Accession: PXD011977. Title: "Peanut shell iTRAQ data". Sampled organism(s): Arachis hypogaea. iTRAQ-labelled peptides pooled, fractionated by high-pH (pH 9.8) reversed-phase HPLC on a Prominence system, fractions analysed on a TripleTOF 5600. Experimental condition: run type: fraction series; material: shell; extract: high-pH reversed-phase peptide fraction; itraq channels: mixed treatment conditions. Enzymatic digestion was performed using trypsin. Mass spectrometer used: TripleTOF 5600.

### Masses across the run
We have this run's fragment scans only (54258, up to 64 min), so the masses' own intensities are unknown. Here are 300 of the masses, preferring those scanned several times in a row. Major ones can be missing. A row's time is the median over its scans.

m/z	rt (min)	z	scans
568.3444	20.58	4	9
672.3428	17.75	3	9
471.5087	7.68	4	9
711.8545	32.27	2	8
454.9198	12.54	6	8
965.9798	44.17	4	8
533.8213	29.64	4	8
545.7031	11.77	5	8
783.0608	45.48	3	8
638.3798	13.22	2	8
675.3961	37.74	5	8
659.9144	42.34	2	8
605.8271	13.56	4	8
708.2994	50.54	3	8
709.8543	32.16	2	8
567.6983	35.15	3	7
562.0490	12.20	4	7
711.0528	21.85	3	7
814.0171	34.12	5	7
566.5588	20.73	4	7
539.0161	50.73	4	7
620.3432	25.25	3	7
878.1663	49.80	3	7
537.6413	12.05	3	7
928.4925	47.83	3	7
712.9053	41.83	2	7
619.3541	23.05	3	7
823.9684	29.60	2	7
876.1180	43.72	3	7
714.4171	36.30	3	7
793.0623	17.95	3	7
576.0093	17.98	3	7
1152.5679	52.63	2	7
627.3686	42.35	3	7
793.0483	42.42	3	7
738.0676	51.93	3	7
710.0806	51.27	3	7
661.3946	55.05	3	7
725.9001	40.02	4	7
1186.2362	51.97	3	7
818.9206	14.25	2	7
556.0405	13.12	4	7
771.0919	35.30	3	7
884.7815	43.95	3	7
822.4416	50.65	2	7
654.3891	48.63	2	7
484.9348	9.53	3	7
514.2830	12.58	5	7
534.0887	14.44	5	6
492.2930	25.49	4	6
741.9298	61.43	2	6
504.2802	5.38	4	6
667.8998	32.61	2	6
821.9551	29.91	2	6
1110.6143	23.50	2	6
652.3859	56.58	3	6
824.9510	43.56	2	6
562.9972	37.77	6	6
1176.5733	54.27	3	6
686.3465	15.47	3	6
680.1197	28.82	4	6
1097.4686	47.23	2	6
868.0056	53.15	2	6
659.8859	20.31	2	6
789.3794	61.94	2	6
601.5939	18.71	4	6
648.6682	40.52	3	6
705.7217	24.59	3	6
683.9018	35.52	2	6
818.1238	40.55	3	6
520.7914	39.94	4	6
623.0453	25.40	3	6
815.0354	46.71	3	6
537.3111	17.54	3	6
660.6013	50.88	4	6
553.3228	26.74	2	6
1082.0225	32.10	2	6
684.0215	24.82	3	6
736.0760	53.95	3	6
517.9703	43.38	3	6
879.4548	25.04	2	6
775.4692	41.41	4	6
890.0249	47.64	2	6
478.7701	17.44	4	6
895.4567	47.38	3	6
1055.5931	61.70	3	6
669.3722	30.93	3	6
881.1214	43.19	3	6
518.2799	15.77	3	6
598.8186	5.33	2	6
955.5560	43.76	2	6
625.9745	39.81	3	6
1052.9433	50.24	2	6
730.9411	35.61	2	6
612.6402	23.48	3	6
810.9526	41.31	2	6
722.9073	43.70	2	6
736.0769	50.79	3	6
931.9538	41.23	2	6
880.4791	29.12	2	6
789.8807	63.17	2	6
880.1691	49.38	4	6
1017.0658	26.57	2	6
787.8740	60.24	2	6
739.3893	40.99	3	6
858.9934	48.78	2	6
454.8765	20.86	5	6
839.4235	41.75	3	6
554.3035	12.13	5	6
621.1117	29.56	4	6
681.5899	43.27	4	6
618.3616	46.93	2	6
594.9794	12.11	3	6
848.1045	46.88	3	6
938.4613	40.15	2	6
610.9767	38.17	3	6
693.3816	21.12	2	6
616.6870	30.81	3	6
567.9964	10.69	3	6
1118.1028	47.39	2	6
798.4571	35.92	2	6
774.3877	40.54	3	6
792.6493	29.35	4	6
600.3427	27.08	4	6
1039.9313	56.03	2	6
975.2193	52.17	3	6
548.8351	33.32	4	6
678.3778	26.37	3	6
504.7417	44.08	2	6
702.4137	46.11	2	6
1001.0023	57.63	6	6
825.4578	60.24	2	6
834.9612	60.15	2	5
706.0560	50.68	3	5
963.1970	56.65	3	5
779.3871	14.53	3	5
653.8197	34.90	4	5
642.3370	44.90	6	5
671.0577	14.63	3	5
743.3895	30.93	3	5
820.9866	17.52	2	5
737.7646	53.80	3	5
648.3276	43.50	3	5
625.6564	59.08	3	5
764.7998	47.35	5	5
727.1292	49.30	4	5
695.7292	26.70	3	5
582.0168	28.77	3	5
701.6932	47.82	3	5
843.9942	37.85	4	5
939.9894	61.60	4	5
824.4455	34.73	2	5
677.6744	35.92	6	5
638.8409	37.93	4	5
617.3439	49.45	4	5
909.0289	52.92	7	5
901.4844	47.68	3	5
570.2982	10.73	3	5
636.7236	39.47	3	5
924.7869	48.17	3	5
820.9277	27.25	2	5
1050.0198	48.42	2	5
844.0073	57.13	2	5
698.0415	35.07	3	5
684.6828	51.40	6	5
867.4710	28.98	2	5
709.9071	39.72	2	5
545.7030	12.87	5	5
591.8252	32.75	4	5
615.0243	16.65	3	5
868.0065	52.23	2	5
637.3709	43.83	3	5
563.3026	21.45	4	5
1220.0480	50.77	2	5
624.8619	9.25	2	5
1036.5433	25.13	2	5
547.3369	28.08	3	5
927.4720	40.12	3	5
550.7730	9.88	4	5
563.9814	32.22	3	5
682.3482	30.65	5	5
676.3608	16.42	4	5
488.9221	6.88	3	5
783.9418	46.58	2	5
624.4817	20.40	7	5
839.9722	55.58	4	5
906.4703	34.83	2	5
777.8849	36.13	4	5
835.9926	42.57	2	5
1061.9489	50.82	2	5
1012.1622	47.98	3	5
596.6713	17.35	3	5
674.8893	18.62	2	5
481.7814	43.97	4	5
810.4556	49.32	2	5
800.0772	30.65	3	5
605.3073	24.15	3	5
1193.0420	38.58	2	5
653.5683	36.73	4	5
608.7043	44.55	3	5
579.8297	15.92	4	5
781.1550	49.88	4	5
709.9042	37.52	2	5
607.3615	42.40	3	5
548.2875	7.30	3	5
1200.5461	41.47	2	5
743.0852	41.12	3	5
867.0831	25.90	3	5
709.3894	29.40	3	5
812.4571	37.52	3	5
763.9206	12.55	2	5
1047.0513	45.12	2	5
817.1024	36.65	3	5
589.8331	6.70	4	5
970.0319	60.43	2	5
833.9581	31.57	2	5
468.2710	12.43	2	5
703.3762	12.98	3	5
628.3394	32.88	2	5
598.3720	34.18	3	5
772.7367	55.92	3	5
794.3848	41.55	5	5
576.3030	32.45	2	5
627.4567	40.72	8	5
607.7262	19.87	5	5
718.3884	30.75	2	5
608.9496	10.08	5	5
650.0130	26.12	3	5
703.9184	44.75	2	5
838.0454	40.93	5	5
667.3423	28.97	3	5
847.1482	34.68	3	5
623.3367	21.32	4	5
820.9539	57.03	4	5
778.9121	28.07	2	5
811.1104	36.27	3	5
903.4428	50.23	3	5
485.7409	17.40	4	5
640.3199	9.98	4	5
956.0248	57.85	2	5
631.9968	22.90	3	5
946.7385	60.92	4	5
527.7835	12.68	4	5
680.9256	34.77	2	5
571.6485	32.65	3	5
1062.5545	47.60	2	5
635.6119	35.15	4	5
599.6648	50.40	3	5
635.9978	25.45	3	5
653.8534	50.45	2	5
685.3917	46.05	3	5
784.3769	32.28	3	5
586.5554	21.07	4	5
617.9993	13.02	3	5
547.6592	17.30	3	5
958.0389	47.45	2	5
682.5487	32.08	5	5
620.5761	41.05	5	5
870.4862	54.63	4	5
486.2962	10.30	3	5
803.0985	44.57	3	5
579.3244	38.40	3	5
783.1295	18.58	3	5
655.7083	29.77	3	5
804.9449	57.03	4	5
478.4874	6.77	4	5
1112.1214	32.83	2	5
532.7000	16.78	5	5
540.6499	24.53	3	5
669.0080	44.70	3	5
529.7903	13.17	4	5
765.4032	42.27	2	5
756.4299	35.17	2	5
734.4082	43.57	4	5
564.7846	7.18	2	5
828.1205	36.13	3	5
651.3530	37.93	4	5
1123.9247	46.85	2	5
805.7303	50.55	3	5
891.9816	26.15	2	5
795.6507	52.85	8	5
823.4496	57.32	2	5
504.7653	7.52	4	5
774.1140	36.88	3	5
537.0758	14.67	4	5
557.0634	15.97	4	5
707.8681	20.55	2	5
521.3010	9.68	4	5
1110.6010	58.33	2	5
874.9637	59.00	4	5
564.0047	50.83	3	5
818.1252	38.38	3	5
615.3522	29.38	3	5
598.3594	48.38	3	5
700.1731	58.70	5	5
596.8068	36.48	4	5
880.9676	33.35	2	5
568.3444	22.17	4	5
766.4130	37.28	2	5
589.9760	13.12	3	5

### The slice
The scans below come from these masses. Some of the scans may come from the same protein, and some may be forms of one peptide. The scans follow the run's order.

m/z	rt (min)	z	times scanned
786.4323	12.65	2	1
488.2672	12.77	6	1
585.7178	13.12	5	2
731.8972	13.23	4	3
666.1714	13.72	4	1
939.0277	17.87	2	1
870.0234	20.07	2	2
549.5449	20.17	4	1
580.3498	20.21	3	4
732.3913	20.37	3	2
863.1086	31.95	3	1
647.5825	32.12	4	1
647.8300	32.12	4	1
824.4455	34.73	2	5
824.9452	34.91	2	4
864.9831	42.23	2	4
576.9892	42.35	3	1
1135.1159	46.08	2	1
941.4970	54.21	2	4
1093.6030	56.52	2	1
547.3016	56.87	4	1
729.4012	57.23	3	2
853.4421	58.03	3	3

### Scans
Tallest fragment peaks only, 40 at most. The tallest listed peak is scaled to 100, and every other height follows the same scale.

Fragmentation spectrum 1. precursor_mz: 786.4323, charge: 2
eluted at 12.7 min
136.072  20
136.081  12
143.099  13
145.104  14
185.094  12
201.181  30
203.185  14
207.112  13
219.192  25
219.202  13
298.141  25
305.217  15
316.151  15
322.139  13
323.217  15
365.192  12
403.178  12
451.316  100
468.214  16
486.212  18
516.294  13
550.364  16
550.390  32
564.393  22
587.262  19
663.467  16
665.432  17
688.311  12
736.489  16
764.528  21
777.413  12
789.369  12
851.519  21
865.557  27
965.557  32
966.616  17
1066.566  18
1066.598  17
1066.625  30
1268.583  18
Potential peptides: {"YASALTNDATIK(+304.21)": "99%"}
Fragment assignments:
136.072  20 ?
136.081  12 ?
143.099  13 ?
145.104  14 ?
185.094  12 ?
201.181  30 ?
203.185  14 ?
207.112  13 a(2)
219.192  25 ?
219.202  13 ?
298.141  25 ?
305.217  15 ?
316.151  15 ?
322.139  13 b(3)
323.217  15 ?
365.192  12 ?
403.178  12 ?
451.316  100 y(1)
468.214  16 ?
486.212  18 ?
516.294  13 ?
550.364  16 ?
550.390  32 ?
564.393  22 y(2)
587.262  19 ?
663.467  16 ?
665.432  17 ?
688.311  12 ?
736.489  16 y(4)
764.528  21 ?
777.413  12 parent-H2O++
789.369  12 ?
851.519  21 y(5)
865.557  27 ?
965.557  32 y(6)
966.616  17 ?
1066.566  18 ?
1066.598  17 y(7)
1066.625  30 ?
1268.583  18 ?

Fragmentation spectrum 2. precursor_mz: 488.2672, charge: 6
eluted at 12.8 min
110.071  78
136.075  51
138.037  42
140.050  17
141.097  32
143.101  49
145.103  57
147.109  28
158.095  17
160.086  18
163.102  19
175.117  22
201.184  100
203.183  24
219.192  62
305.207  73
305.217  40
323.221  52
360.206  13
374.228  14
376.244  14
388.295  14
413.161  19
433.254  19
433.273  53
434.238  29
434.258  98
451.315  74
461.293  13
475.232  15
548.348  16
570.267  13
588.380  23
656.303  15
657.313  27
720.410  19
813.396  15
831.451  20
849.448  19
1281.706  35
Potential peptides: {"(+304.21)-QISSEMAC(+57.02)K(+304.21)PPGEEIAHK(+304.21)": "90%"}
Fragment assignments:
110.071  78 Imm-H
136.075  51 ?
138.037  42 ?
140.050  17 ?
141.097  32 ?
143.101  49 ?
145.103  57 ?
147.109  28 ?
158.095  17 ?
160.086  18 ?
163.102  19 ?
175.117  22 ?
201.184  100 ?
203.183  24 ?
219.192  62 ?
305.207  73 ?
305.217  40 ?
323.221  52 ?
360.206  13 ?
374.228  14 ?
376.244  14 ?
388.295  14 ?
413.161  19 ?
433.254  19 ?
433.273  53 b(1)
434.238  29 ?
434.258  98 ?
451.315  74 y(1)
461.293  13 ?
475.232  15 ?
548.348  16 ?
570.267  13 ?
588.380  23 y(2)
656.303  15 ?
657.313  27 ?
720.410  19 b(4)
813.396  15 ?
831.451  20 y(17)+++
849.448  19 b(5)
1281.706  35 y(9)

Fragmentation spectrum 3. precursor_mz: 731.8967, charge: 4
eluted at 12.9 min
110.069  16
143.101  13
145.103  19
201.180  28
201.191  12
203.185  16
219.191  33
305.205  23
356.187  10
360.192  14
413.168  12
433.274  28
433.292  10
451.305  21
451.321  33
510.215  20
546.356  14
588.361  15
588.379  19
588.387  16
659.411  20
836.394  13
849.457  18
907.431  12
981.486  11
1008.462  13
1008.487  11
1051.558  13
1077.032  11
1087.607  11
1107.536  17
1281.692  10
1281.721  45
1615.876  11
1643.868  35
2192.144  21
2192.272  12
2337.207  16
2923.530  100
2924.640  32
The same neutral mass as scan 2, in a different charge state and at about the same time. Recurring here: that scan's b(1), b(5), y(1), y(2) and y(9).
Potential peptides: {"(+304.21)-QISSEMAC(+57.02)K(+304.21)PPGEEIAHK(+304.21)": "99%"}
Fragment assignments:
110.069  16 Imm-H
143.101  13 ?
145.103  19 ?
201.180  28 ?
201.191  12 ?
203.185  16 ?
219.191  33 ?
305.205  23 ?
356.187  10 ?
360.192  14 ?
413.168  12 PGEE internal
433.274  28 b(1)
433.292  10 ?
451.305  21 ?
451.321  33 y(1)
510.215  20 ?
546.356  14 b(2)
588.361  15 ?
588.379  19 y(2)
588.387  16 ?
659.411  20 y(3)
836.394  13 ?
849.457  18 b(5)
907.431  12 ?
981.486  11 ?
1008.462  13 ?
1008.487  11 ?
1051.558  13 b(7)
1077.032  11 b(14)++
1087.607  11 y(7)
1107.536  17 ?
1281.692  10 ?
1281.721  45 y(9)
1615.876  11 a(9)
1643.868  35 b(9)
2192.144  21 ?
2192.272  12 ?
2337.207  16 b(16)
2923.530  100 ?
2924.640  32 ?

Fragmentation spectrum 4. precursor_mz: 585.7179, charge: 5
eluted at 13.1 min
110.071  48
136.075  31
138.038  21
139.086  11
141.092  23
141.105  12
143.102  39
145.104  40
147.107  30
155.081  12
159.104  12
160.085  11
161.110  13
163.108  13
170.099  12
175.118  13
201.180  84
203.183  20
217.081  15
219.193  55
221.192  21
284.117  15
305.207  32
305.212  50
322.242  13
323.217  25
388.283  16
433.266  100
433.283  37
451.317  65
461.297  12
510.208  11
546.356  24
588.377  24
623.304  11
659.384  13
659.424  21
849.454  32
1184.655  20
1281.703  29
Same neutral mass as scan 3, in a different charge state and at about the same time. Shared peaks include that scan's b(1), b(2), b(5), y(1), y(2), y(3) and y(9).
Potential peptides: {"(+304.21)-QISSEMAC(+57.02)K(+304.21)PPGEEIAHK(+304.21)": "90%"}
Fragment assignments:
110.071  48 Imm-H
136.075  31 ?
138.038  21 ?
139.086  11 ?
141.092  23 ?
141.105  12 ?
143.102  39 ?
145.104  40 ?
147.107  30 ?
155.081  12 ?
159.104  12 ?
160.085  11 ?
161.110  13 ?
163.108  13 ?
170.099  12 ?
175.118  13 ?
201.180  84 ?
203.183  20 ?
217.081  15 ?
219.193  55 ?
221.192  21 ?
284.117  15 ?
305.207  32 ?
305.212  50 intact tag
322.242  13 ?
323.217  25 ?
388.283  16 ?
433.266  100 b(1)
433.283  37 ?
451.317  65 y(1)
461.297  12 ?
510.208  11 ?
546.356  24 b(2)
588.377  24 y(2)
623.304  11 PPGEEI internal
659.384  13 ?
659.424  21 y(3)
849.454  32 b(5)
1184.655  20 y(8)
1281.703  29 y(9)

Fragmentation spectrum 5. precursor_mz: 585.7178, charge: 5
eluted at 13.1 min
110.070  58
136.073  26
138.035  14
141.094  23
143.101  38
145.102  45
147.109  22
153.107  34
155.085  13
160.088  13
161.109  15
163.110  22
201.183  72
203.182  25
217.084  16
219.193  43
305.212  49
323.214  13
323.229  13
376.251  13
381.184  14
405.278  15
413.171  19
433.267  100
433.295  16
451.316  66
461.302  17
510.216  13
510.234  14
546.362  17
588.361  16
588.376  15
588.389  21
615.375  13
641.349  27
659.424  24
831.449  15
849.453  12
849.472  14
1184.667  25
The same precursor as scan 4 and at about the same time. Shared peaks include scan 4's b(1), b(2), b(5), y(1), y(2), y(3) and y(8).
Potential peptides: {"(+304.21)-QISSEMAC(+57.02)K(+304.21)PPGEEIAHK(+304.21)": "90%"}
Fragment assignments:
110.070  58 Imm-H
136.073  26 ?
138.035  14 ?
141.094  23 ?
143.101  38 ?
145.102  45 ?
147.109  22 ?
153.107  34 ?
155.085  13 ?
160.088  13 ?
161.109  15 ?
163.110  22 ?
201.183  72 ?
203.182  25 ?
217.084  16 ?
219.193  43 ?
305.212  49 intact tag
323.214  13 ?
323.229  13 ?
376.251  13 ?
381.184  14 ?
405.278  15 a(1)
413.171  19 ?
433.267  100 b(1)
433.295  16 ?
451.316  66 y(1)
461.302  17 ?
510.216  13 PPGEE internal
510.234  14 ?
546.362  17 b(2)
588.361  16 ?
588.376  15 y(2)
588.389  21 ?
615.375  13 b(3)-H2O
641.349  27 y(9)++
659.424  24 y(3)
831.449  15 y(17)+++
849.453  12 b(5)
849.472  14 ?
1184.667  25 y(8)

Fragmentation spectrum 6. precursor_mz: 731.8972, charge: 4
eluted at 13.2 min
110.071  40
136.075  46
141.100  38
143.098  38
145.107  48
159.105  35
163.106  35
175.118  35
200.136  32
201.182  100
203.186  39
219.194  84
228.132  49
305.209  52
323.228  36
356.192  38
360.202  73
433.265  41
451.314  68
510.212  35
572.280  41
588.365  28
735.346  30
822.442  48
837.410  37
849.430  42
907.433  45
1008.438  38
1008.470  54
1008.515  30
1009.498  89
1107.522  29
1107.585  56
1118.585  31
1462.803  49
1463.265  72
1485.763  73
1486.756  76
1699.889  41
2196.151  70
Potential peptides: {"(+304.21)-QISSEMAC(+57.02)K(+304.21)PPGEEIAHK(+304.21)": "60%", "none of these": "40%"}
Fragment assignments:
110.071  40 Imm-H
136.075  46 ?
141.100  38 ?
143.098  38 ?
145.107  48 ?
159.105  35 ?
163.106  35 ?
175.118  35 ?
200.136  32 ?
201.182  100 ?
203.186  39 ?
219.194  84 ?
228.132  49 ?
305.209  52 ?
323.228  36 ?
356.192  38 ?
360.202  73 ?
433.265  41 b(1)
451.314  68 y(1)
510.212  35 ?
572.280  41 ?
588.365  28 ?
735.346  30 ?
822.442  48 b(9)++
837.410  37 ?
849.430  42 ?
907.433  45 ?
1008.438  38 ?
1008.470  54 ?
1008.515  30 ?
1009.498  89 ?
1107.522  29 ?
1107.585  56 ?
1118.585  31 ?
1462.803  49 ?
1463.265  72 ?
1485.763  73 ?
1486.756  76 ?
1699.889  41 ?
2196.151  70 ?

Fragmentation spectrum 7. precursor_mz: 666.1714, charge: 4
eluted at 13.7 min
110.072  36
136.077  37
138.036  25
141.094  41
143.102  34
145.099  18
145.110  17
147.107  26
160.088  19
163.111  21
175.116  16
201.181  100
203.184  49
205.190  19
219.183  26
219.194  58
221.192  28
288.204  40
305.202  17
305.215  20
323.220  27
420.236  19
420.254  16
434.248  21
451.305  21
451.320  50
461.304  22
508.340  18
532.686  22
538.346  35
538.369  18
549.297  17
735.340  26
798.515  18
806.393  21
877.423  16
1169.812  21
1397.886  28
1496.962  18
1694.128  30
Potential peptides: {"(+304.21)-K(+304.21)K(+304.21)PMVVVLSTQSK(+304.21)": "99%"}
Fragment assignments:
110.072  36 ?
136.077  37 ?
138.036  25 ?
141.094  41 ?
143.102  34 ?
145.099  18 ?
145.110  17 ?
147.107  26 ?
160.088  19 ?
163.111  21 ?
175.116  16 ?
201.181  100 ?
203.184  49 ?
205.190  19 ?
219.183  26 ?
219.194  58 ?
221.192  28 ?
288.204  40 ?
305.202  17 ?
305.215  20 ?
323.220  27 ?
420.236  19 ?
420.254  16 ?
434.248  21 ?
451.305  21 ?
451.320  50 y(1)
461.304  22 ?
508.340  18 ?
532.686  22 b(6)+++
538.346  35 y(2)
538.369  18 ?
549.297  17 ?
735.340  26 ?
798.515  18 b(6)++
806.393  21 ?
877.423  16 ?
1169.812  21 b(2)
1397.886  28 b(4)
1496.962  18 b(5)
1694.128  30 ?

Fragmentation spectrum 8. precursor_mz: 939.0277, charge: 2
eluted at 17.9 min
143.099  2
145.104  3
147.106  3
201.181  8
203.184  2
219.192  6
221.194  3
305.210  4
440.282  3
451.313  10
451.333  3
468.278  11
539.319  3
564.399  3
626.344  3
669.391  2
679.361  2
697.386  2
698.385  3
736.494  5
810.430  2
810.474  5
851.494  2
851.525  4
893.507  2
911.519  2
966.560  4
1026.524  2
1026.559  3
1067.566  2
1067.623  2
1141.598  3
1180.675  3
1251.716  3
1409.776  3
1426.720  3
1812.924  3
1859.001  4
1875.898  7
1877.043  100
Compared with scan 1, this peptide measures about 305.19 Da heavier. Shared peaks include scan 1's y(1), y(2), y(4) and y(5).
Potential peptides: {"(+304.21)-YASALTN(+0.98)DATIK(+304.21)": "99%"}
Fragment assignments:
143.099  2 ?
145.104  3 ?
147.106  3 ?
201.181  8 ?
203.184  2 ?
219.192  6 ?
221.194  3 ?
305.210  4 ?
440.282  3 a(1)
451.313  10 y(1)
451.333  3 ?
468.278  11 b(1)
539.319  3 b(2)
564.399  3 y(2)
626.344  3 b(3)
669.391  2 a(4)
679.361  2 b(4)-H2O
697.386  2 b(4)
698.385  3 ?
736.494  5 y(4)
810.430  2 ?
810.474  5 b(5)
851.494  2 ?
851.525  4 y(5)
893.507  2 b(6)-H2O
911.519  2 b(6)
966.560  4 ?
1026.524  2 b(7)
1026.559  3 ?
1067.566  2 ?
1067.623  2 ?
1141.598  3 ?
1180.675  3 y(8)
1251.716  3 y(9)
1409.776  3 y(11)
1426.720  3 b(11)
1812.924  3 ?
1859.001  4 ?
1875.898  7 ?
1877.043  100 parent

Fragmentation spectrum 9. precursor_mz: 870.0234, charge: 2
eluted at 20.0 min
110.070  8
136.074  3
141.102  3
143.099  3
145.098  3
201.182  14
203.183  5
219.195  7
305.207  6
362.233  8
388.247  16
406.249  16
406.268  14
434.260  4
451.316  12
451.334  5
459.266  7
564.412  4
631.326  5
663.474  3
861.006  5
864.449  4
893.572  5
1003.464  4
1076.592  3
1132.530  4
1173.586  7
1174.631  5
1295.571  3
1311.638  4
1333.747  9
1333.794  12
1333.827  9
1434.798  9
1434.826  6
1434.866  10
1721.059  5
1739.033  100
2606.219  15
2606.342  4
Potential peptides: {"(+304.21)-TPTEITEVIK(+304.21)": "99%"}
Fragment assignments:
110.070  8 ?
136.074  3 ?
141.102  3 ?
143.099  3 ?
145.098  3 ?
201.182  14 ?
203.183  5 ?
219.195  7 ?
305.207  6 ?
362.233  8 ?
388.247  16 ?
406.249  16 ?
406.268  14 b(1)
434.260  4 ?
451.316  12 y(1)
451.334  5 ?
459.266  7 ?
564.412  4 y(2)
631.326  5 ?
663.474  3 y(3)
861.006  5 parent-H2O++
864.449  4 ?
893.572  5 y(5)
1003.464  4 ?
1076.592  3 b(7)
1132.530  4 ?
1173.586  7 ?
1174.631  5 ?
1295.571  3 ?
1311.638  4 ?
1333.747  9 ?
1333.794  12 y(9)
1333.827  9 ?
1434.798  9 ?
1434.826  6 ?
1434.866  10 ?
1721.059  5 ?
1739.033  100 ?
2606.219  15 ?
2606.342  4 ?

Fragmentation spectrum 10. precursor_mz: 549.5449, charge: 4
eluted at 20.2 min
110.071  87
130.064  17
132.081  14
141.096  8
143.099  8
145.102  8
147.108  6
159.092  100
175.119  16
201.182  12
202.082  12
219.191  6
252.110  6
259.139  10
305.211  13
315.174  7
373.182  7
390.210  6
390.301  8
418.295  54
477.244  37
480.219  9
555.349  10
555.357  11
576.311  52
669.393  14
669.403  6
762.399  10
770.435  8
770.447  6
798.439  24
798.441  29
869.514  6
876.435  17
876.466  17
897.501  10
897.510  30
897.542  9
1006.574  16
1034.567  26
Potential peptides: {"(+304.21)-IHNEVHWVNSVVSNTR": "99%"}
Fragment assignments:
110.071  87 Imm-H
130.064  17 ?
132.081  14 ?
141.096  8 ?
143.099  8 ?
145.102  8 ?
147.108  6 ?
159.092  100 Imm-W
175.119  16 y(1)
201.182  12 ?
202.082  12 NS internal
219.191  6 ?
252.110  6 HN internal
259.139  10 y(2)-NH3
305.211  13 intact tag
315.174  7 ?
373.182  7 y(3)-NH3
390.210  6 y(3)
390.301  8 a(1)
418.295  54 b(1)
477.244  37 y(4)
480.219  9 HNEV internal
555.349  10 ?
555.357  11 b(2)
576.311  52 y(5)
669.393  14 ?
669.403  6 b(3)
762.399  10 ?
770.435  8 ?
770.447  6 a(4)
798.439  24 ?
798.441  29 b(4)
869.514  6 a(5)
876.435  17 ?
876.466  17 ?
897.501  10 ?
897.510  30 b(5)
897.542  9 ?
1006.574  16 a(6)
1034.567  26 b(6)

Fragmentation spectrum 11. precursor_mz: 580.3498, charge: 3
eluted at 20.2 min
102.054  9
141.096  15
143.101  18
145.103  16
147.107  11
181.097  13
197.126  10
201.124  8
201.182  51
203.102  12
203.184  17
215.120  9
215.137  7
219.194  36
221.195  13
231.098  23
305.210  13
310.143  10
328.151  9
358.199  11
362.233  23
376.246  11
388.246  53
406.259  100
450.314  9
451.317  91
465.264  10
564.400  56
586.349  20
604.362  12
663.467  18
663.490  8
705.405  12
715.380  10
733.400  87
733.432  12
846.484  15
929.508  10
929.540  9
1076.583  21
The same neutral mass as scan 9, at another charge and at about the same time. Shared peaks include that scan's b(1), b(7), y(1), y(2) and y(3).
Potential peptides: {"(+304.21)-TPTEITEVIK(+304.21)": "99%"}
Fragment assignments:
102.054  9 Imm-E
141.096  15 ?
143.101  18 ?
145.103  16 ?
147.107  11 ?
181.097  13 ?
197.126  10 IT-H2O internal
201.124  8 ?
201.182  51 ?
203.102  12 TE-CO internal
203.184  17 ?
215.120  9 ?
215.137  7 IT internal
219.194  36 ?
221.195  13 ?
231.098  23 TE internal
305.210  13 intact tag
310.143  10 ?
328.151  9 PTE internal
358.199  11 ?
362.233  23 ?
376.246  11 ?
388.246  53 y(4)-NH3++
406.259  100 b(1)
450.314  9 ?
451.317  91 y(1)
465.264  10 ?
564.400  56 y(2)
586.349  20 b(3)-H2O
604.362  12 b(3)
663.467  18 y(3)
663.490  8 ?
705.405  12 a(4)
715.380  10 ?
733.400  87 b(4)
733.432  12 ?
846.484  15 b(5)
929.508  10 ?
929.540  9 ?
1076.583  21 b(7)

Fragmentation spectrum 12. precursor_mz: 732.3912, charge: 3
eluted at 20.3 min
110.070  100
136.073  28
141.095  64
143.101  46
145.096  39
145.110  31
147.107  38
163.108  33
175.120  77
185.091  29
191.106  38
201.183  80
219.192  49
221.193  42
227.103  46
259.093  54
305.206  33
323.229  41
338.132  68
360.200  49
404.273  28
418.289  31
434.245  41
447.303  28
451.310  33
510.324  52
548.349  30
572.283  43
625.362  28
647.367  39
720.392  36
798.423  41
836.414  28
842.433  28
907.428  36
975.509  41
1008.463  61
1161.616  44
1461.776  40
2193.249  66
Potential peptides: {"(+304.21)-IHNEVHWVNSVVSNTR": "90%"}
Fragment assignments:
110.070  100 Imm-H
136.073  28 ?
141.095  64 ?
143.101  46 ?
145.096  39 ?
145.110  31 ?
147.107  38 ?
163.108  33 ?
175.120  77 y(1)
185.091  29 ?
191.106  38 ?
201.183  80 ?
219.192  49 ?
221.193  42 ?
227.103  46 ?
259.093  54 ?
305.206  33 ?
323.229  41 ?
338.132  68 ?
360.200  49 ?
404.273  28 ?
418.289  31 b(1)
434.245  41 ?
447.303  28 ?
451.310  33 ?
510.324  52 ?
548.349  30 ?
572.283  43 ?
625.362  28 ?
647.367  39 ?
720.392  36 ?
798.423  41 ?
836.414  28 ?
842.433  28 ?
907.428  36 ?
975.509  41 y(9)
1008.463  61 ?
1161.616  44 y(10)
1461.776  40 ?
2193.249  66 ?

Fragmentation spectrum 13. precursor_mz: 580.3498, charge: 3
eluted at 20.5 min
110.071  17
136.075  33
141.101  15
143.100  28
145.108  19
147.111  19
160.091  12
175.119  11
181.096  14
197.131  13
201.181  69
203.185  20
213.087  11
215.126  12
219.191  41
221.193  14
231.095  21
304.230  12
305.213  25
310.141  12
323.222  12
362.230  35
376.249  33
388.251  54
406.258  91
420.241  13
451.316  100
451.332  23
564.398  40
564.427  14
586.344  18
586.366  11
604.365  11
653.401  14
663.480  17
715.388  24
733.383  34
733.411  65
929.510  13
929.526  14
The same precursor as scan 11 and at about the same time. Recurring here: scan 11's b(1), b(3), b(4), y(1), y(2) and y(3).
Potential peptides: {"(+304.21)-TPTEITEVIK(+304.21)": "99%"}
Fragment assignments:
110.071  17 ?
136.075  33 ?
141.101  15 ?
143.100  28 ?
145.108  19 ?
147.111  19 ?
160.091  12 ?
175.119  11 ?
181.096  14 ?
197.131  13 ?
201.181  69 ?
203.185  20 ?
213.087  11 ?
215.126  12 ?
219.191  41 ?
221.193  14 ?
231.095  21 ?
304.230  12 ?
305.213  25 intact tag
310.141  12 ?
323.222  12 ?
362.230  35 ?
376.249  33 ?
388.251  54 y(4)-NH3++
406.258  91 b(1)
420.241  13 ?
451.316  100 y(1)
451.332  23 ?
564.398  40 y(2)
564.427  14 ?
586.344  18 b(3)-H2O
586.366  11 ?
604.365  11 b(3)
653.401  14 ?
663.480  17 y(3)
715.388  24 b(4)-H2O
733.383  34 ?
733.411  65 b(4)
929.510  13 ?
929.526  14 b(6)-H2O

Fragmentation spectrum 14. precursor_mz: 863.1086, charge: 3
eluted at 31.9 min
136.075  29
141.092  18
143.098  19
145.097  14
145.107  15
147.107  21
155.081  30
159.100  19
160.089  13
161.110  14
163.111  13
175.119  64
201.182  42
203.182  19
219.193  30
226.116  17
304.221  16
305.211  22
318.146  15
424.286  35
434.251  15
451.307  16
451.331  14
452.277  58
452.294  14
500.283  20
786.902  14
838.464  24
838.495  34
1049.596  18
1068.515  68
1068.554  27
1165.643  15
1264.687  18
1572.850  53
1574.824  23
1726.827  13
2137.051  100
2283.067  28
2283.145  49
Potential peptides: {"(+304.21)-FPGYMDYQVGMRPQIPVER": "90%"}
Fragment assignments:
136.075  29 Imm-Y
141.092  18 ?
143.098  19 ?
145.097  14 ?
145.107  15 ?
147.107  21 ?
155.081  30 ?
159.100  19 ?
160.089  13 ?
161.110  14 ?
163.111  13 ?
175.119  64 y(1)
201.182  42 ?
203.182  19 ?
219.193  30 ?
226.116  17 ?
304.221  16 ?
305.211  22 intact tag
318.146  15 PGY internal
424.286  35 a(1)
434.251  15 ?
451.307  16 ?
451.331  14 ?
452.277  58 b(1)
452.294  14 ?
500.283  20 y(4)
786.902  14 ?
838.464  24 y(7)
838.495  34 ?
1049.596  18 ?
1068.515  68 y(18)++
1068.554  27 ?
1165.643  15 ?
1264.687  18 y(11)-NH3
1572.850  53 y(13)
1574.824  23 ?
1726.827  13 ?
2137.051  100 ?
2283.067  28 ?
2283.145  49 ?

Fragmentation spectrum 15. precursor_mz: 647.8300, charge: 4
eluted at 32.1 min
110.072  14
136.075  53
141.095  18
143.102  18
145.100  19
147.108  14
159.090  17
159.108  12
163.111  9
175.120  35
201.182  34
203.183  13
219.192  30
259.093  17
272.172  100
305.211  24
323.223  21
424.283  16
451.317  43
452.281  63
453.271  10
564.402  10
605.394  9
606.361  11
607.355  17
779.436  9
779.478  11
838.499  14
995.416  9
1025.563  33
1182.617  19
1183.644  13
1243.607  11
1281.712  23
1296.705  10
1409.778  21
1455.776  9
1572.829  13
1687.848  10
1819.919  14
Potential peptides: {"(+304.21)-FPGYMDYQVGMRPQIPVER picked at isotope +1": "65%", "none of these": "35%"}
Fragment assignments:
110.072  14 ?
136.075  53 Imm-Y
141.095  18 ?
143.102  18 ?
145.100  19 ?
147.108  14 ?
159.090  17 ?
159.108  12 ?
163.111  9 ?
175.120  35 y(1)
201.182  34 ?
203.183  13 ?
219.192  30 ?
259.093  17 ?
272.172  100 ?
305.211  24 intact tag
323.223  21 ?
424.283  16 a(1)
451.317  43 ?
452.281  63 b(1)
453.271  10 ?
564.402  10 ?
605.394  9 ?
606.361  11 b(3)
607.355  17 ?
779.436  9 ?
779.478  11 ?
838.499  14 ?
995.416  9 ?
1025.563  33 ?
1182.617  19 ?
1183.644  13 ?
1243.607  11 ?
1281.712  23 y(11)
1296.705  10 ?
1409.778  21 y(12)
1455.776  9 ?
1572.829  13 y(13)
1687.848  10 y(14)
1819.919  14 ?

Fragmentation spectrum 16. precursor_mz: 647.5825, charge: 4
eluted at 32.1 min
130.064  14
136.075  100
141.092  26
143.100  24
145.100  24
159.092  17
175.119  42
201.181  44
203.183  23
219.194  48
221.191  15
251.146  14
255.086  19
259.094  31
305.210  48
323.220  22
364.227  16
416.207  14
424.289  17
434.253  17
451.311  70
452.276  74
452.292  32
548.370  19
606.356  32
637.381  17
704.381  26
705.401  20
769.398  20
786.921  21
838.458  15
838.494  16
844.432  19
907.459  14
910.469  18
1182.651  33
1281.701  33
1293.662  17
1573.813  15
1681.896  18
Potential peptides: {"(+304.21)-FPGYMDYQVGMRPQIPVER": "99%"}
Fragment assignments:
130.064  14 ?
136.075  100 Imm-Y
141.092  26 ?
143.100  24 ?
145.100  24 ?
159.092  17 ?
175.119  42 y(1)
201.181  44 ?
203.183  23 ?
219.194  48 ?
221.191  15 ?
251.146  14 ?
255.086  19 ?
259.094  31 ?
305.210  48 intact tag
323.220  22 ?
364.227  16 ?
416.207  14 ?
424.289  17 a(1)
434.253  17 ?
451.311  70 ?
452.276  74 b(1)
452.292  32 ?
548.370  19 ?
606.356  32 b(3)
637.381  17 ?
704.381  26 ?
705.401  20 y(12)++
769.398  20 ?
786.921  21 y(13)++
838.458  15 ?
838.494  16 y(7)
844.432  19 y(14)++
907.459  14 ?
910.469  18 ?
1182.651  33 y(10)
1281.701  33 y(11)
1293.662  17 ?
1573.813  15 ?
1681.896  18 ?

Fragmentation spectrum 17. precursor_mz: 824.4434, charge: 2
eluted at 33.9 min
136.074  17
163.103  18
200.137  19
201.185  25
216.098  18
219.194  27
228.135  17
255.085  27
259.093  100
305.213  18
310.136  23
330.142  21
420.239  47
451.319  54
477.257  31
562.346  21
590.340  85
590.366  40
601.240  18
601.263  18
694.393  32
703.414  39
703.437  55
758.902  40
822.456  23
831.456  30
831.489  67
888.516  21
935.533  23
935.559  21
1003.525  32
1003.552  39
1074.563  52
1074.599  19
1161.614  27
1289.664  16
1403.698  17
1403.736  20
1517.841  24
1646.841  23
Potential peptides: {"(+304.21)-DGLLQGN(+0.98)ASQNLI": "99%"}
Fragment assignments:
136.074  17 ?
163.103  18 ?
200.137  19 ?
201.185  25 ?
216.098  18 ?
219.194  27 ?
228.135  17 ?
255.085  27 ?
259.093  100 ?
305.213  18 intact tag
310.136  23 ?
330.142  21 SQN internal
420.239  47 b(1)
451.319  54 ?
477.257  31 b(2)
562.346  21 a(3)
590.340  85 b(3)
590.366  40 ?
601.240  18 ?
601.263  18 ?
694.393  32 ?
703.414  39 ?
703.437  55 b(4)
758.902  40 ?
822.456  23 ?
831.456  30 ?
831.489  67 b(5)
888.516  21 b(6)
935.533  23 ?
935.559  21 ?
1003.525  32 b(7)
1003.552  39 ?
1074.563  52 b(8)
1074.599  19 ?
1161.614  27 b(9)
1289.664  16 b(10)
1403.698  17 b(11)
1403.736  20 ?
1517.841  24 ?
1646.841  23 ?

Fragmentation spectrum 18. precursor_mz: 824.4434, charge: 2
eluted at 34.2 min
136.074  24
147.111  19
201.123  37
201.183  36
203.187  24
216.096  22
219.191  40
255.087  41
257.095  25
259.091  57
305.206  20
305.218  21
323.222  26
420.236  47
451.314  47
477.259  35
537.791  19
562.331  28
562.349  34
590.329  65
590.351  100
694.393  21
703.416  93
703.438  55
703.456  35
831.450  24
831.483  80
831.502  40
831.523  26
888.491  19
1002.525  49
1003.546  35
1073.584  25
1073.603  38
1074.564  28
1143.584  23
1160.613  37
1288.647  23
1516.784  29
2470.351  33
The same precursor as scan 17 and at about the same time. Recurring here: that scan's b(1), b(2), b(3), b(4), b(5), b(7) and b(8).
Potential peptides: {"(+304.21)-DGLLQGN(+0.98)ASQNLI": "95%"}
Fragment assignments:
136.074  24 ?
147.111  19 ?
201.123  37 ?
201.183  36 ?
203.187  24 ?
216.096  22 ?
219.191  40 ?
255.087  41 ?
257.095  25 ?
259.091  57 ?
305.206  20 ?
305.218  21 ?
323.222  26 ?
420.236  47 b(1)
451.314  47 ?
477.259  35 b(2)
537.791  19 ?
562.331  28 ?
562.349  34 a(3)
590.329  65 ?
590.351  100 b(3)
694.393  21 ?
703.416  93 ?
703.438  55 b(4)
703.456  35 ?
831.450  24 ?
831.483  80 b(5)
831.502  40 ?
831.523  26 ?
888.491  19 ?
1002.525  49 ?
1003.546  35 b(7)
1073.584  25 ?
1073.603  38 ?
1074.564  28 b(8)
1143.584  23 b(9)-H2O
1160.613  37 ?
1288.647  23 ?
1516.784  29 b(12)
2470.351  33 ?

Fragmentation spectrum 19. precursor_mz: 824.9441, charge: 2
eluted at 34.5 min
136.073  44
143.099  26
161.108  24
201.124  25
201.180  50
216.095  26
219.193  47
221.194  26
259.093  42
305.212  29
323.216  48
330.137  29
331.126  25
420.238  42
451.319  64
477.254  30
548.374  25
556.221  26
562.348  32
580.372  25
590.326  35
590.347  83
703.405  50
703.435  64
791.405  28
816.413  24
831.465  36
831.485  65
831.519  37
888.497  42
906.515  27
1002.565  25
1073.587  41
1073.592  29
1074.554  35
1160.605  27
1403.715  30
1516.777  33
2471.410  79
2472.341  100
Potential peptides: {"(+304.21)-DGLLQGNASQN(+0.98)LI picked at isotope +1": "60%", "(+304.21)-DGLLQGNASQ(+0.98)NLI picked at isotope +1": "30%"}
Fragment assignments (best match):
136.073  44 ?
143.099  26 ?
161.108  24 ?
201.124  25 ?
201.180  50 ?
216.095  26 ?
219.193  47 ?
221.194  26 ?
259.093  42 ?
305.212  29 intact tag
323.216  48 ?
330.137  29 ?
331.126  25 SQN(+0.98) internal
420.238  42 b(1)
451.319  64 ?
477.254  30 b(2)
548.374  25 ?
556.221  26 ?
562.348  32 a(3)
580.372  25 ?
590.326  35 ?
590.347  83 b(3)
703.405  50 ?
703.435  64 b(4)
791.405  28 ?
816.413  24 ?
831.465  36 ?
831.485  65 b(5)
831.519  37 ?
888.497  42 b(6)
906.515  27 ?
1002.565  25 b(7)
1073.587  41 b(8)
1073.592  29 ?
1074.554  35 ?
1160.605  27 b(9)
1403.715  30 b(11)
1516.777  33 b(12)
2471.410  79 ?
2472.341  100 ?

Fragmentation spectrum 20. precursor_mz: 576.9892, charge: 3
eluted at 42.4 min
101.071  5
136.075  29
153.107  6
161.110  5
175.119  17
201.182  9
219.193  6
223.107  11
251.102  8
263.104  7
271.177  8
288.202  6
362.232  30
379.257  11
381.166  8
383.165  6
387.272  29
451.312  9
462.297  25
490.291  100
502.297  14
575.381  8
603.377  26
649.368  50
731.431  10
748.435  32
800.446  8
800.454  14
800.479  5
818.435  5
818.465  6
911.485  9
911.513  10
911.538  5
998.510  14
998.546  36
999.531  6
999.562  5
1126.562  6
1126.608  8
Potential peptides: {"(+304.21)-GQIQSYVFDVIR": "99%"}
Fragment assignments:
101.071  5 Imm-Q
136.075  29 Imm-Y
153.107  6 ?
161.110  5 ?
175.119  17 y(1)
201.182  9 ?
219.193  6 ?
223.107  11 SY-CO internal
251.102  8 SY internal
263.104  7 FD internal
271.177  8 y(2)-NH3
288.202  6 y(2)
362.232  30 b(1)
379.257  11 ?
381.166  8 ?
383.165  6 ?
387.272  29 y(3)
451.312  9 ?
462.297  25 a(2)
490.291  100 b(2)
502.297  14 y(4)
575.381  8 a(3)
603.377  26 b(3)
649.368  50 y(5)
731.431  10 b(4)
748.435  32 y(6)
800.446  8 ?
800.454  14 b(5)-H2O
800.479  5 ?
818.435  5 ?
818.465  6 b(5)
911.485  9 y(7)
911.513  10 ?
911.538  5 ?
998.510  14 ?
998.546  36 ?
999.531  6 ?
999.562  5 ?
1126.562  6 ?
1126.608  8 ?

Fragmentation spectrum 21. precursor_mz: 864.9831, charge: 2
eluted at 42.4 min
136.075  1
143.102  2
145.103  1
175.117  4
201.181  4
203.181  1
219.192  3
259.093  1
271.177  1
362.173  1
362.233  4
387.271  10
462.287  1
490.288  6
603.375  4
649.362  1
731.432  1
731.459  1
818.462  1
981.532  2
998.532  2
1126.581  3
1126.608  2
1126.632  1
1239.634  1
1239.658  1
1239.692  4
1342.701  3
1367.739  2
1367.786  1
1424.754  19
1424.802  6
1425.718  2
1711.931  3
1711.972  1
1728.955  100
Same neutral mass as scan 20, at another charge and at about the same time. Shared peaks include that scan's b(1), b(2), b(3), b(4), b(5), y(1), y(3) and y(5).
Potential peptides: {"(+304.21)-GQIQSYVFDVIR": "99%"}
Fragment assignments:
136.075  1 Imm-Y
143.102  2 ?
145.103  1 ?
175.117  4 y(1)
201.181  4 ?
203.181  1 ?
219.192  3 ?
259.093  1 ?
271.177  1 y(2)-NH3
362.173  1 ?
362.233  4 b(1)
387.271  10 y(3)
462.287  1 ?
490.288  6 b(2)
603.375  4 b(3)
649.362  1 y(5)
731.432  1 b(4)
731.459  1 ?
818.462  1 b(5)
981.532  2 b(6)
998.532  2 y(8)
1126.581  3 y(9)
1126.608  2 ?
1126.632  1 ?
1239.634  1 ?
1239.658  1 y(10)
1239.692  4 ?
1342.701  3 b(9)
1367.739  2 y(11)
1367.786  1 ?
1424.754  19 b(10)-NH3
1424.802  6 ?
1425.718  2 ?
1711.931  3 ?
1711.972  1 ?
1728.955  100 parent

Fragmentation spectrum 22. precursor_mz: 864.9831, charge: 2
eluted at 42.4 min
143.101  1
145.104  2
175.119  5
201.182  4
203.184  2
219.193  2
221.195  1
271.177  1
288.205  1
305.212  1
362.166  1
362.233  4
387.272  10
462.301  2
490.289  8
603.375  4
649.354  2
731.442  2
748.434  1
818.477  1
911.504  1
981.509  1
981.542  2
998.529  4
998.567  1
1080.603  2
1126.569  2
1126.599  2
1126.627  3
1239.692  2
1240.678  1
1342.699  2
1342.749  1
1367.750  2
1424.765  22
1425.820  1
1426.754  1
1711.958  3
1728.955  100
Same precursor as scan 21 and at about the same time. Recurring here: that scan's b(5), b(6), b(9), y(1), y(3), y(8), y(9) and y(11).
Potential peptides: {"(+304.21)-GQIQSYVFDVIR": "99%"}
Fragment assignments:
143.101  1 ?
145.104  2 ?
175.119  5 y(1)
201.182  4 ?
203.184  2 ?
219.193  2 ?
221.195  1 ?
271.177  1 y(2)-NH3
288.205  1 y(2)
305.212  1 intact tag
362.166  1 ?
362.233  4 b(1)
387.272  10 y(3)
462.301  2 a(2)
490.289  8 b(2)
603.375  4 b(3)
649.354  2 ?
731.442  2 b(4)
748.434  1 y(6)
818.477  1 b(5)
911.504  1 y(7)
981.509  1 y(8)-NH3
981.542  2 b(6)
998.529  4 y(8)
998.567  1 ?
1080.603  2 b(7)
1126.569  2 ?
1126.599  2 y(9)
1126.627  3 ?
1239.692  2 y(10)
1240.678  1 ?
1342.699  2 b(9)
1342.749  1 ?
1367.750  2 y(11)
1424.765  22 ?
1425.820  1 ?
1426.754  1 ?
1711.958  3 ?
1728.955  100 parent

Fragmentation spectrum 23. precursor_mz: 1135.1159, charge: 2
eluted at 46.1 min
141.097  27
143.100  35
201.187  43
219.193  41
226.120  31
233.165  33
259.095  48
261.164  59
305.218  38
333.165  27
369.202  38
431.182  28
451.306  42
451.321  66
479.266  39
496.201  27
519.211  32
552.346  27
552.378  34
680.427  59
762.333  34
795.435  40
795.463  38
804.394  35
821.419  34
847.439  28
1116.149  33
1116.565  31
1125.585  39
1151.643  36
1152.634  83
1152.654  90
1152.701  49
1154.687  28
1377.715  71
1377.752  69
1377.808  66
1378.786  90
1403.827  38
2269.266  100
Potential peptides: {"FLIFANDAPQPLFDGATK(+304.21)": "90%"}
Fragment assignments:
141.097  27 ?
143.100  35 ?
201.187  43 ?
219.193  41 ?
226.120  31 ?
233.165  33 a(2)
259.095  48 ?
261.164  59 b(2)
305.218  38 ?
333.165  27 ?
369.202  38 ?
431.182  28 ?
451.306  42 ?
451.321  66 y(1)
479.266  39 ?
496.201  27 ?
519.211  32 ?
552.346  27 ?
552.378  34 ?
680.427  59 y(4)
762.333  34 ?
795.435  40 ?
795.463  38 y(5)
804.394  35 b(7)-NH3
821.419  34 b(7)
847.439  28 ?
1116.149  33 ?
1116.565  31 ?
1125.585  39 ?
1151.643  36 ?
1152.634  83 ?
1152.654  90 y(8)
1152.701  49 ?
1154.687  28 ?
1377.715  71 ?
1377.752  69 y(10)
1377.808  66 ?
1378.786  90 ?
1403.827  38 ?
2269.266  100 ?

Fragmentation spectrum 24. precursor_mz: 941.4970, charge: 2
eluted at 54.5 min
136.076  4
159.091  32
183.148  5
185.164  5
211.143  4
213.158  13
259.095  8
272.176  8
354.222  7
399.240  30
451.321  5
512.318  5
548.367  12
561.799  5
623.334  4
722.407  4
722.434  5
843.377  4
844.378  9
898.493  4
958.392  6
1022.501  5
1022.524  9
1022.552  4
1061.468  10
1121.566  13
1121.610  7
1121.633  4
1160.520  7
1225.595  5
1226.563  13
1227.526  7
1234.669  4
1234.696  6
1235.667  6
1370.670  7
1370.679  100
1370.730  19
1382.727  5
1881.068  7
Potential peptides: {"IVWIPIVEEWNEQAR": "80%", "none of these": "20%"}
Fragment assignments:
136.076  4 ?
159.091  32 Imm-W
183.148  5 ?
185.164  5 a(2)
211.143  4 ?
213.158  13 b(2)
259.095  8 ?
272.176  8 ?
354.222  7 ?
399.240  30 b(3)
451.321  5 ?
512.318  5 b(4)
548.367  12 ?
561.799  5 ?
623.334  4 ?
722.407  4 ?
722.434  5 ?
843.377  4 ?
844.378  9 ?
898.493  4 ?
958.392  6 ?
1022.501  5 ?
1022.524  9 ?
1022.552  4 ?
1061.468  10 y(8)
1121.566  13 ?
1121.610  7 ?
1121.633  4 ?
1160.520  7 y(9)
1225.595  5 ?
1226.563  13 ?
1227.526  7 ?
1234.669  4 ?
1234.696  6 ?
1235.667  6 ?
1370.670  7 y(11)
1370.679  100 ?
1370.730  19 ?
1382.727  5 ?
1881.068  7 ?

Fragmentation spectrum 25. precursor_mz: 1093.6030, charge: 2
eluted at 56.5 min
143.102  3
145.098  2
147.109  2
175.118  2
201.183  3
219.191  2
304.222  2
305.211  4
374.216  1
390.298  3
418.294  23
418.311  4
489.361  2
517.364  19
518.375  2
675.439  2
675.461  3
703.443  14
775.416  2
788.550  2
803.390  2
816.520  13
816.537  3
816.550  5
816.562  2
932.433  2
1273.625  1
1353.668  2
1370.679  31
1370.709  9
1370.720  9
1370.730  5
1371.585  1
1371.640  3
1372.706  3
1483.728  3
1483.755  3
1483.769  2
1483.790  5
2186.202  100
Potential peptides: {"(+304.21)-IVWIPIVEEWNEQAR": "99%"}
Fragment assignments:
143.102  3 ?
145.098  2 ?
147.109  2 ?
175.118  2 y(1)
201.183  3 ?
219.191  2 ?
304.222  2 ?
305.211  4 intact tag
374.216  1 y(3)
390.298  3 a(1)
418.294  23 b(1)
418.311  4 ?
489.361  2 a(2)
517.364  19 b(2)
518.375  2 ?
675.439  2 a(3)
675.461  3 ?
703.443  14 b(3)
775.416  2 ?
788.550  2 ?
803.390  2 y(6)
816.520  13 b(4)
816.537  3 ?
816.550  5 ?
816.562  2 ?
932.433  2 y(7)
1273.625  1 y(10)
1353.668  2 y(11)-NH3
1370.679  31 y(11)
1370.709  9 ?
1370.720  9 ?
1370.730  5 ?
1371.585  1 ?
1371.640  3 ?
1372.706  3 ?
1483.728  3 ?
1483.755  3 y(12)
1483.769  2 ?
1483.790  5 ?
2186.202  100 parent

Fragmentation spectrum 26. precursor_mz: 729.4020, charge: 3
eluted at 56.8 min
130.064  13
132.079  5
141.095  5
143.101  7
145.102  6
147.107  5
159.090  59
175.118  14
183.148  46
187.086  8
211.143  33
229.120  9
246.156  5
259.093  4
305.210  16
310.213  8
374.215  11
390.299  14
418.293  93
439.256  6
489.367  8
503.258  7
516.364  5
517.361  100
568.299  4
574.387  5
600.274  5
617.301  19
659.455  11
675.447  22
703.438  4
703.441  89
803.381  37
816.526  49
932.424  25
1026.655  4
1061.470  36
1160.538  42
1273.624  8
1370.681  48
Same neutral mass as scan 25, in a different charge state and at about the same time. Recurring here: that scan's b(3), b(4), y(1), y(3), y(6), y(7), y(10) and y(11).
Potential peptides: {"(+304.21)-IVWIPIVEEWNEQAR": "99%"}
Fragment assignments:
130.064  13 ?
132.079  5 ?
141.095  5 ?
143.101  7 ?
145.102  6 ?
147.107  5 ?
159.090  59 Imm-W
175.118  14 y(1)
183.148  46 IP-CO internal
187.086  8 ?
211.143  33 IP internal
229.120  9 VE internal
246.156  5 y(2)
259.093  4 EE internal
305.210  16 ?
310.213  8 PIV internal
374.215  11 y(3)
390.299  14 a(1)
418.293  93 b(1)
439.256  6 PIVE internal
489.367  8 a(2)
503.258  7 y(4)
516.364  5 ?
517.361  100 b(2)
568.299  4 PIVEE internal
574.387  5 ?
600.274  5 y(5)-NH3
617.301  19 y(5)
659.455  11 ?
675.447  22 a(3)
703.438  4 ?
703.441  89 b(3)
803.381  37 y(6)
816.526  49 b(4)
932.424  25 y(7)
1026.655  4 b(6)
1061.470  36 y(8)
1160.538  42 y(9)
1273.624  8 y(10)
1370.681  48 y(11)

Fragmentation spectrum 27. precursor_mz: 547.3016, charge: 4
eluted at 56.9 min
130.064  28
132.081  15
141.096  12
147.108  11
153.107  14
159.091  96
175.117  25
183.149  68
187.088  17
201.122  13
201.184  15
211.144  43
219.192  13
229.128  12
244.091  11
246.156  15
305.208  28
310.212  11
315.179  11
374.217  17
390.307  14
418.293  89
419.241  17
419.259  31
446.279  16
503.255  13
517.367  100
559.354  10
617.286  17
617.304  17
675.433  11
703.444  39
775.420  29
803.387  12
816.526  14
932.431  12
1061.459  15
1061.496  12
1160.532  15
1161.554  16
Same neutral mass as scan 26, in a different charge state and at about the same time. The peaks in common include scan 26's y(2), y(3), y(4), y(5), y(6), y(7), y(8) and y(9).
Potential peptides: {"(+304.21)-IVWIPIVEEWNEQAR": "99%"}
Fragment assignments:
130.064  28 ?
132.081  15 ?
141.096  12 ?
147.108  11 ?
153.107  14 ?
159.091  96 Imm-W
175.117  25 y(1)
183.149  68 IP-CO internal
187.088  17 ?
201.122  13 ?
201.184  15 ?
211.144  43 IP internal
219.192  13 ?
229.128  12 y(2)-NH3
244.091  11 NE internal
246.156  15 y(2)
305.208  28 ?
310.212  11 PIV internal
315.179  11 ?
374.217  17 y(3)
390.307  14 a(1)
418.293  89 b(1)
419.241  17 ?
419.259  31 ?
446.279  16 ?
503.255  13 y(4)
517.367  100 b(2)
559.354  10 ?
617.286  17 ?
617.304  17 y(5)
675.433  11 ?
703.444  39 b(3)
775.420  29 ?
803.387  12 y(6)
816.526  14 b(4)
932.431  12 y(7)
1061.459  15 y(8)
1061.496  12 ?
1160.532  15 y(9)
1161.554  16 ?

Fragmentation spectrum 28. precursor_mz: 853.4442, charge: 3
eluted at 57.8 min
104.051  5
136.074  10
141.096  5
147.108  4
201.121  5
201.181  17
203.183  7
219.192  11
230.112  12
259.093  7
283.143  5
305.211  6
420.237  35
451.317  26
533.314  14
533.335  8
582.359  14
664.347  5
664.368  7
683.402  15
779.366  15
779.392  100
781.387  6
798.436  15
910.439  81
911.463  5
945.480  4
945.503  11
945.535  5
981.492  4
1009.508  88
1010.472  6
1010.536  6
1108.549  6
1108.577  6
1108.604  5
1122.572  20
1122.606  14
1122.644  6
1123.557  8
Potential peptides: {"(+304.21)-DIMDMVLVTQYFDTMK(+304.21)": "99%"}
Fragment assignments:
104.051  5 Imm-M
136.074  10 Imm-Y
141.096  5 ?
147.108  4 ?
201.121  5 ?
201.181  17 ?
203.183  7 ?
219.192  11 ?
230.112  12 TQ internal
259.093  7 ?
283.143  5 ?
305.211  6 intact tag
420.237  35 b(1)
451.317  26 y(1)
533.314  14 b(2)
533.335  8 ?
582.359  14 y(2)
664.347  5 ?
664.368  7 b(3)
683.402  15 y(3)
779.366  15 ?
779.392  100 b(4)
781.387  6 ?
798.436  15 y(4)
910.439  81 b(5)
911.463  5 ?
945.480  4 ?
945.503  11 y(5)
945.535  5 ?
981.492  4 ?
1009.508  88 b(6)
1010.472  6 ?
1010.536  6 ?
1108.549  6 ?
1108.577  6 y(6)
1108.604  5 ?
1122.572  20 b(7)
1122.606  14 ?
1122.644  6 ?
1123.557  8 ?

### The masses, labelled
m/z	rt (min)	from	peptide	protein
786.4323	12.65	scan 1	YASALTNDATIK(+304.21)	Protein SIEVE ELEMENT OCCLUSION B (A0A6B9V9X0)
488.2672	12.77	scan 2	(+304.21)-QISSEMAC(+57.02)K(+304.21)PPGEEIAHK(+304.21)	Protein SIEVE ELEMENT OCCLUSION B (A0A6B9V9X0)
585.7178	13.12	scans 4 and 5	(+304.21)-QISSEMAC(+57.02)K(+304.21)PPGEEIAHK(+304.21)	Protein SIEVE ELEMENT OCCLUSION B (A0A6B9V9X0)
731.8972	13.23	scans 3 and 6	(+304.21)-QISSEMAC(+57.02)K(+304.21)PPGEEIAHK(+304.21)	Protein SIEVE ELEMENT OCCLUSION B (A0A6B9V9X0)
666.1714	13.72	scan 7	(+304.21)-K(+304.21)K(+304.21)PMVVVLSTQSK(+304.21)	Protein SIEVE ELEMENT OCCLUSION B (A0A6B9V9X0)
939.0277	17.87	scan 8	(+304.21)-YASALTN(+0.98)DATIK(+304.21)	Protein SIEVE ELEMENT OCCLUSION B (A0A6B9V9X0)
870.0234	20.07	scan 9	(+304.21)-TPTEITEVIK(+304.21)	Protein SIEVE ELEMENT OCCLUSION B (A0A6B9V9X0)
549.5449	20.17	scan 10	(+304.21)-IHNEVHWVNSVVSNTR	a variant or close relative of Protein SIEVE ELEMENT OCCLUSION B (A0A6B9V9X0)
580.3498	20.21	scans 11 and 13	(+304.21)-TPTEITEVIK(+304.21)	Protein SIEVE ELEMENT OCCLUSION B (A0A6B9V9X0)
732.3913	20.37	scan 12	(+304.21)-IHNEVHWVNSVVSNTR	a variant or close relative of Protein SIEVE ELEMENT OCCLUSION B (A0A6B9V9X0)
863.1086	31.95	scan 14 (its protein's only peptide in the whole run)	(+304.21)-FPGYMDYQVGMRPQIPVER	non-specific serine/threonine protein kinase (A0A445B2Z7) (rests on one peptide)
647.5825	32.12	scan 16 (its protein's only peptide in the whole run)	(+304.21)-FPGYMDYQVGMRPQIPVER	non-specific serine/threonine protein kinase (A0A445B2Z7) (rests on one peptide)
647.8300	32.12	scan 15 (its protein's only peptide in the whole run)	(+304.21)-FPGYMDYQVGMRPQIPVER picked at isotope +1 (uncertain)	non-specific serine/threonine protein kinase (A0A445B2Z7), if the peptide is right (rests on one peptide)
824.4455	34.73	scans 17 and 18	(+304.21)-DGLLQGN(+0.98)ASQNLI	Band 7 domain-containing protein (A0A444X7Z1)
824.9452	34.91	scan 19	(+304.21)-DGLLQGNASQN(+0.98)LI picked at isotope +1 (uncertain)	Band 7 domain-containing protein (A0A444X7Z1)
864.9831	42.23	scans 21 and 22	(+304.21)-GQIQSYVFDVIR	Band 7 domain-containing protein (A0A444X7Z1)
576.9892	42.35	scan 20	(+304.21)-GQIQSYVFDVIR	Band 7 domain-containing protein (A0A444X7Z1)
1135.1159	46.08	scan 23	FLIFANDAPQPLFDGATK(+304.21)	Protein SIEVE ELEMENT OCCLUSION B (A0A6B9V9X0)
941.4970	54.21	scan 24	IVWIPIVEEWNEQAR (uncertain)	Protein SIEVE ELEMENT OCCLUSION B (A0A6B9V9X0), if the peptide is right
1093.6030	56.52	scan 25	(+304.21)-IVWIPIVEEWNEQAR	Protein SIEVE ELEMENT OCCLUSION B (A0A6B9V9X0)
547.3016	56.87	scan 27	(+304.21)-IVWIPIVEEWNEQAR	Protein SIEVE ELEMENT OCCLUSION B (A0A6B9V9X0)
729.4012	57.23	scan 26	(+304.21)-IVWIPIVEEWNEQAR	Protein SIEVE ELEMENT OCCLUSION B (A0A6B9V9X0)
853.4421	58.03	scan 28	(+304.21)-DIMDMVLVTQYFDTMK(+304.21)	a variant or close relative of Band 7 domain-containing protein (A0A444X7Z1)

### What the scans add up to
- Scans 1, 2, 3, 4, 5, 7, 8, 9, 10, 11, 12, 13, 23, 25, 26 and 27: 7 peptides of Protein SIEVE ELEMENT OCCLUSION B (DS421_19g660000, A0A6B9V9X0) or of its close relatives. Scans 6 and 24 may belong here too.
- Scans 17, 18, 19, 20, 21, 22 and 28: 3 peptides of Band 7 domain-containing protein (Ahy_B10g105435, A0A444X7Z1) or of its close relatives.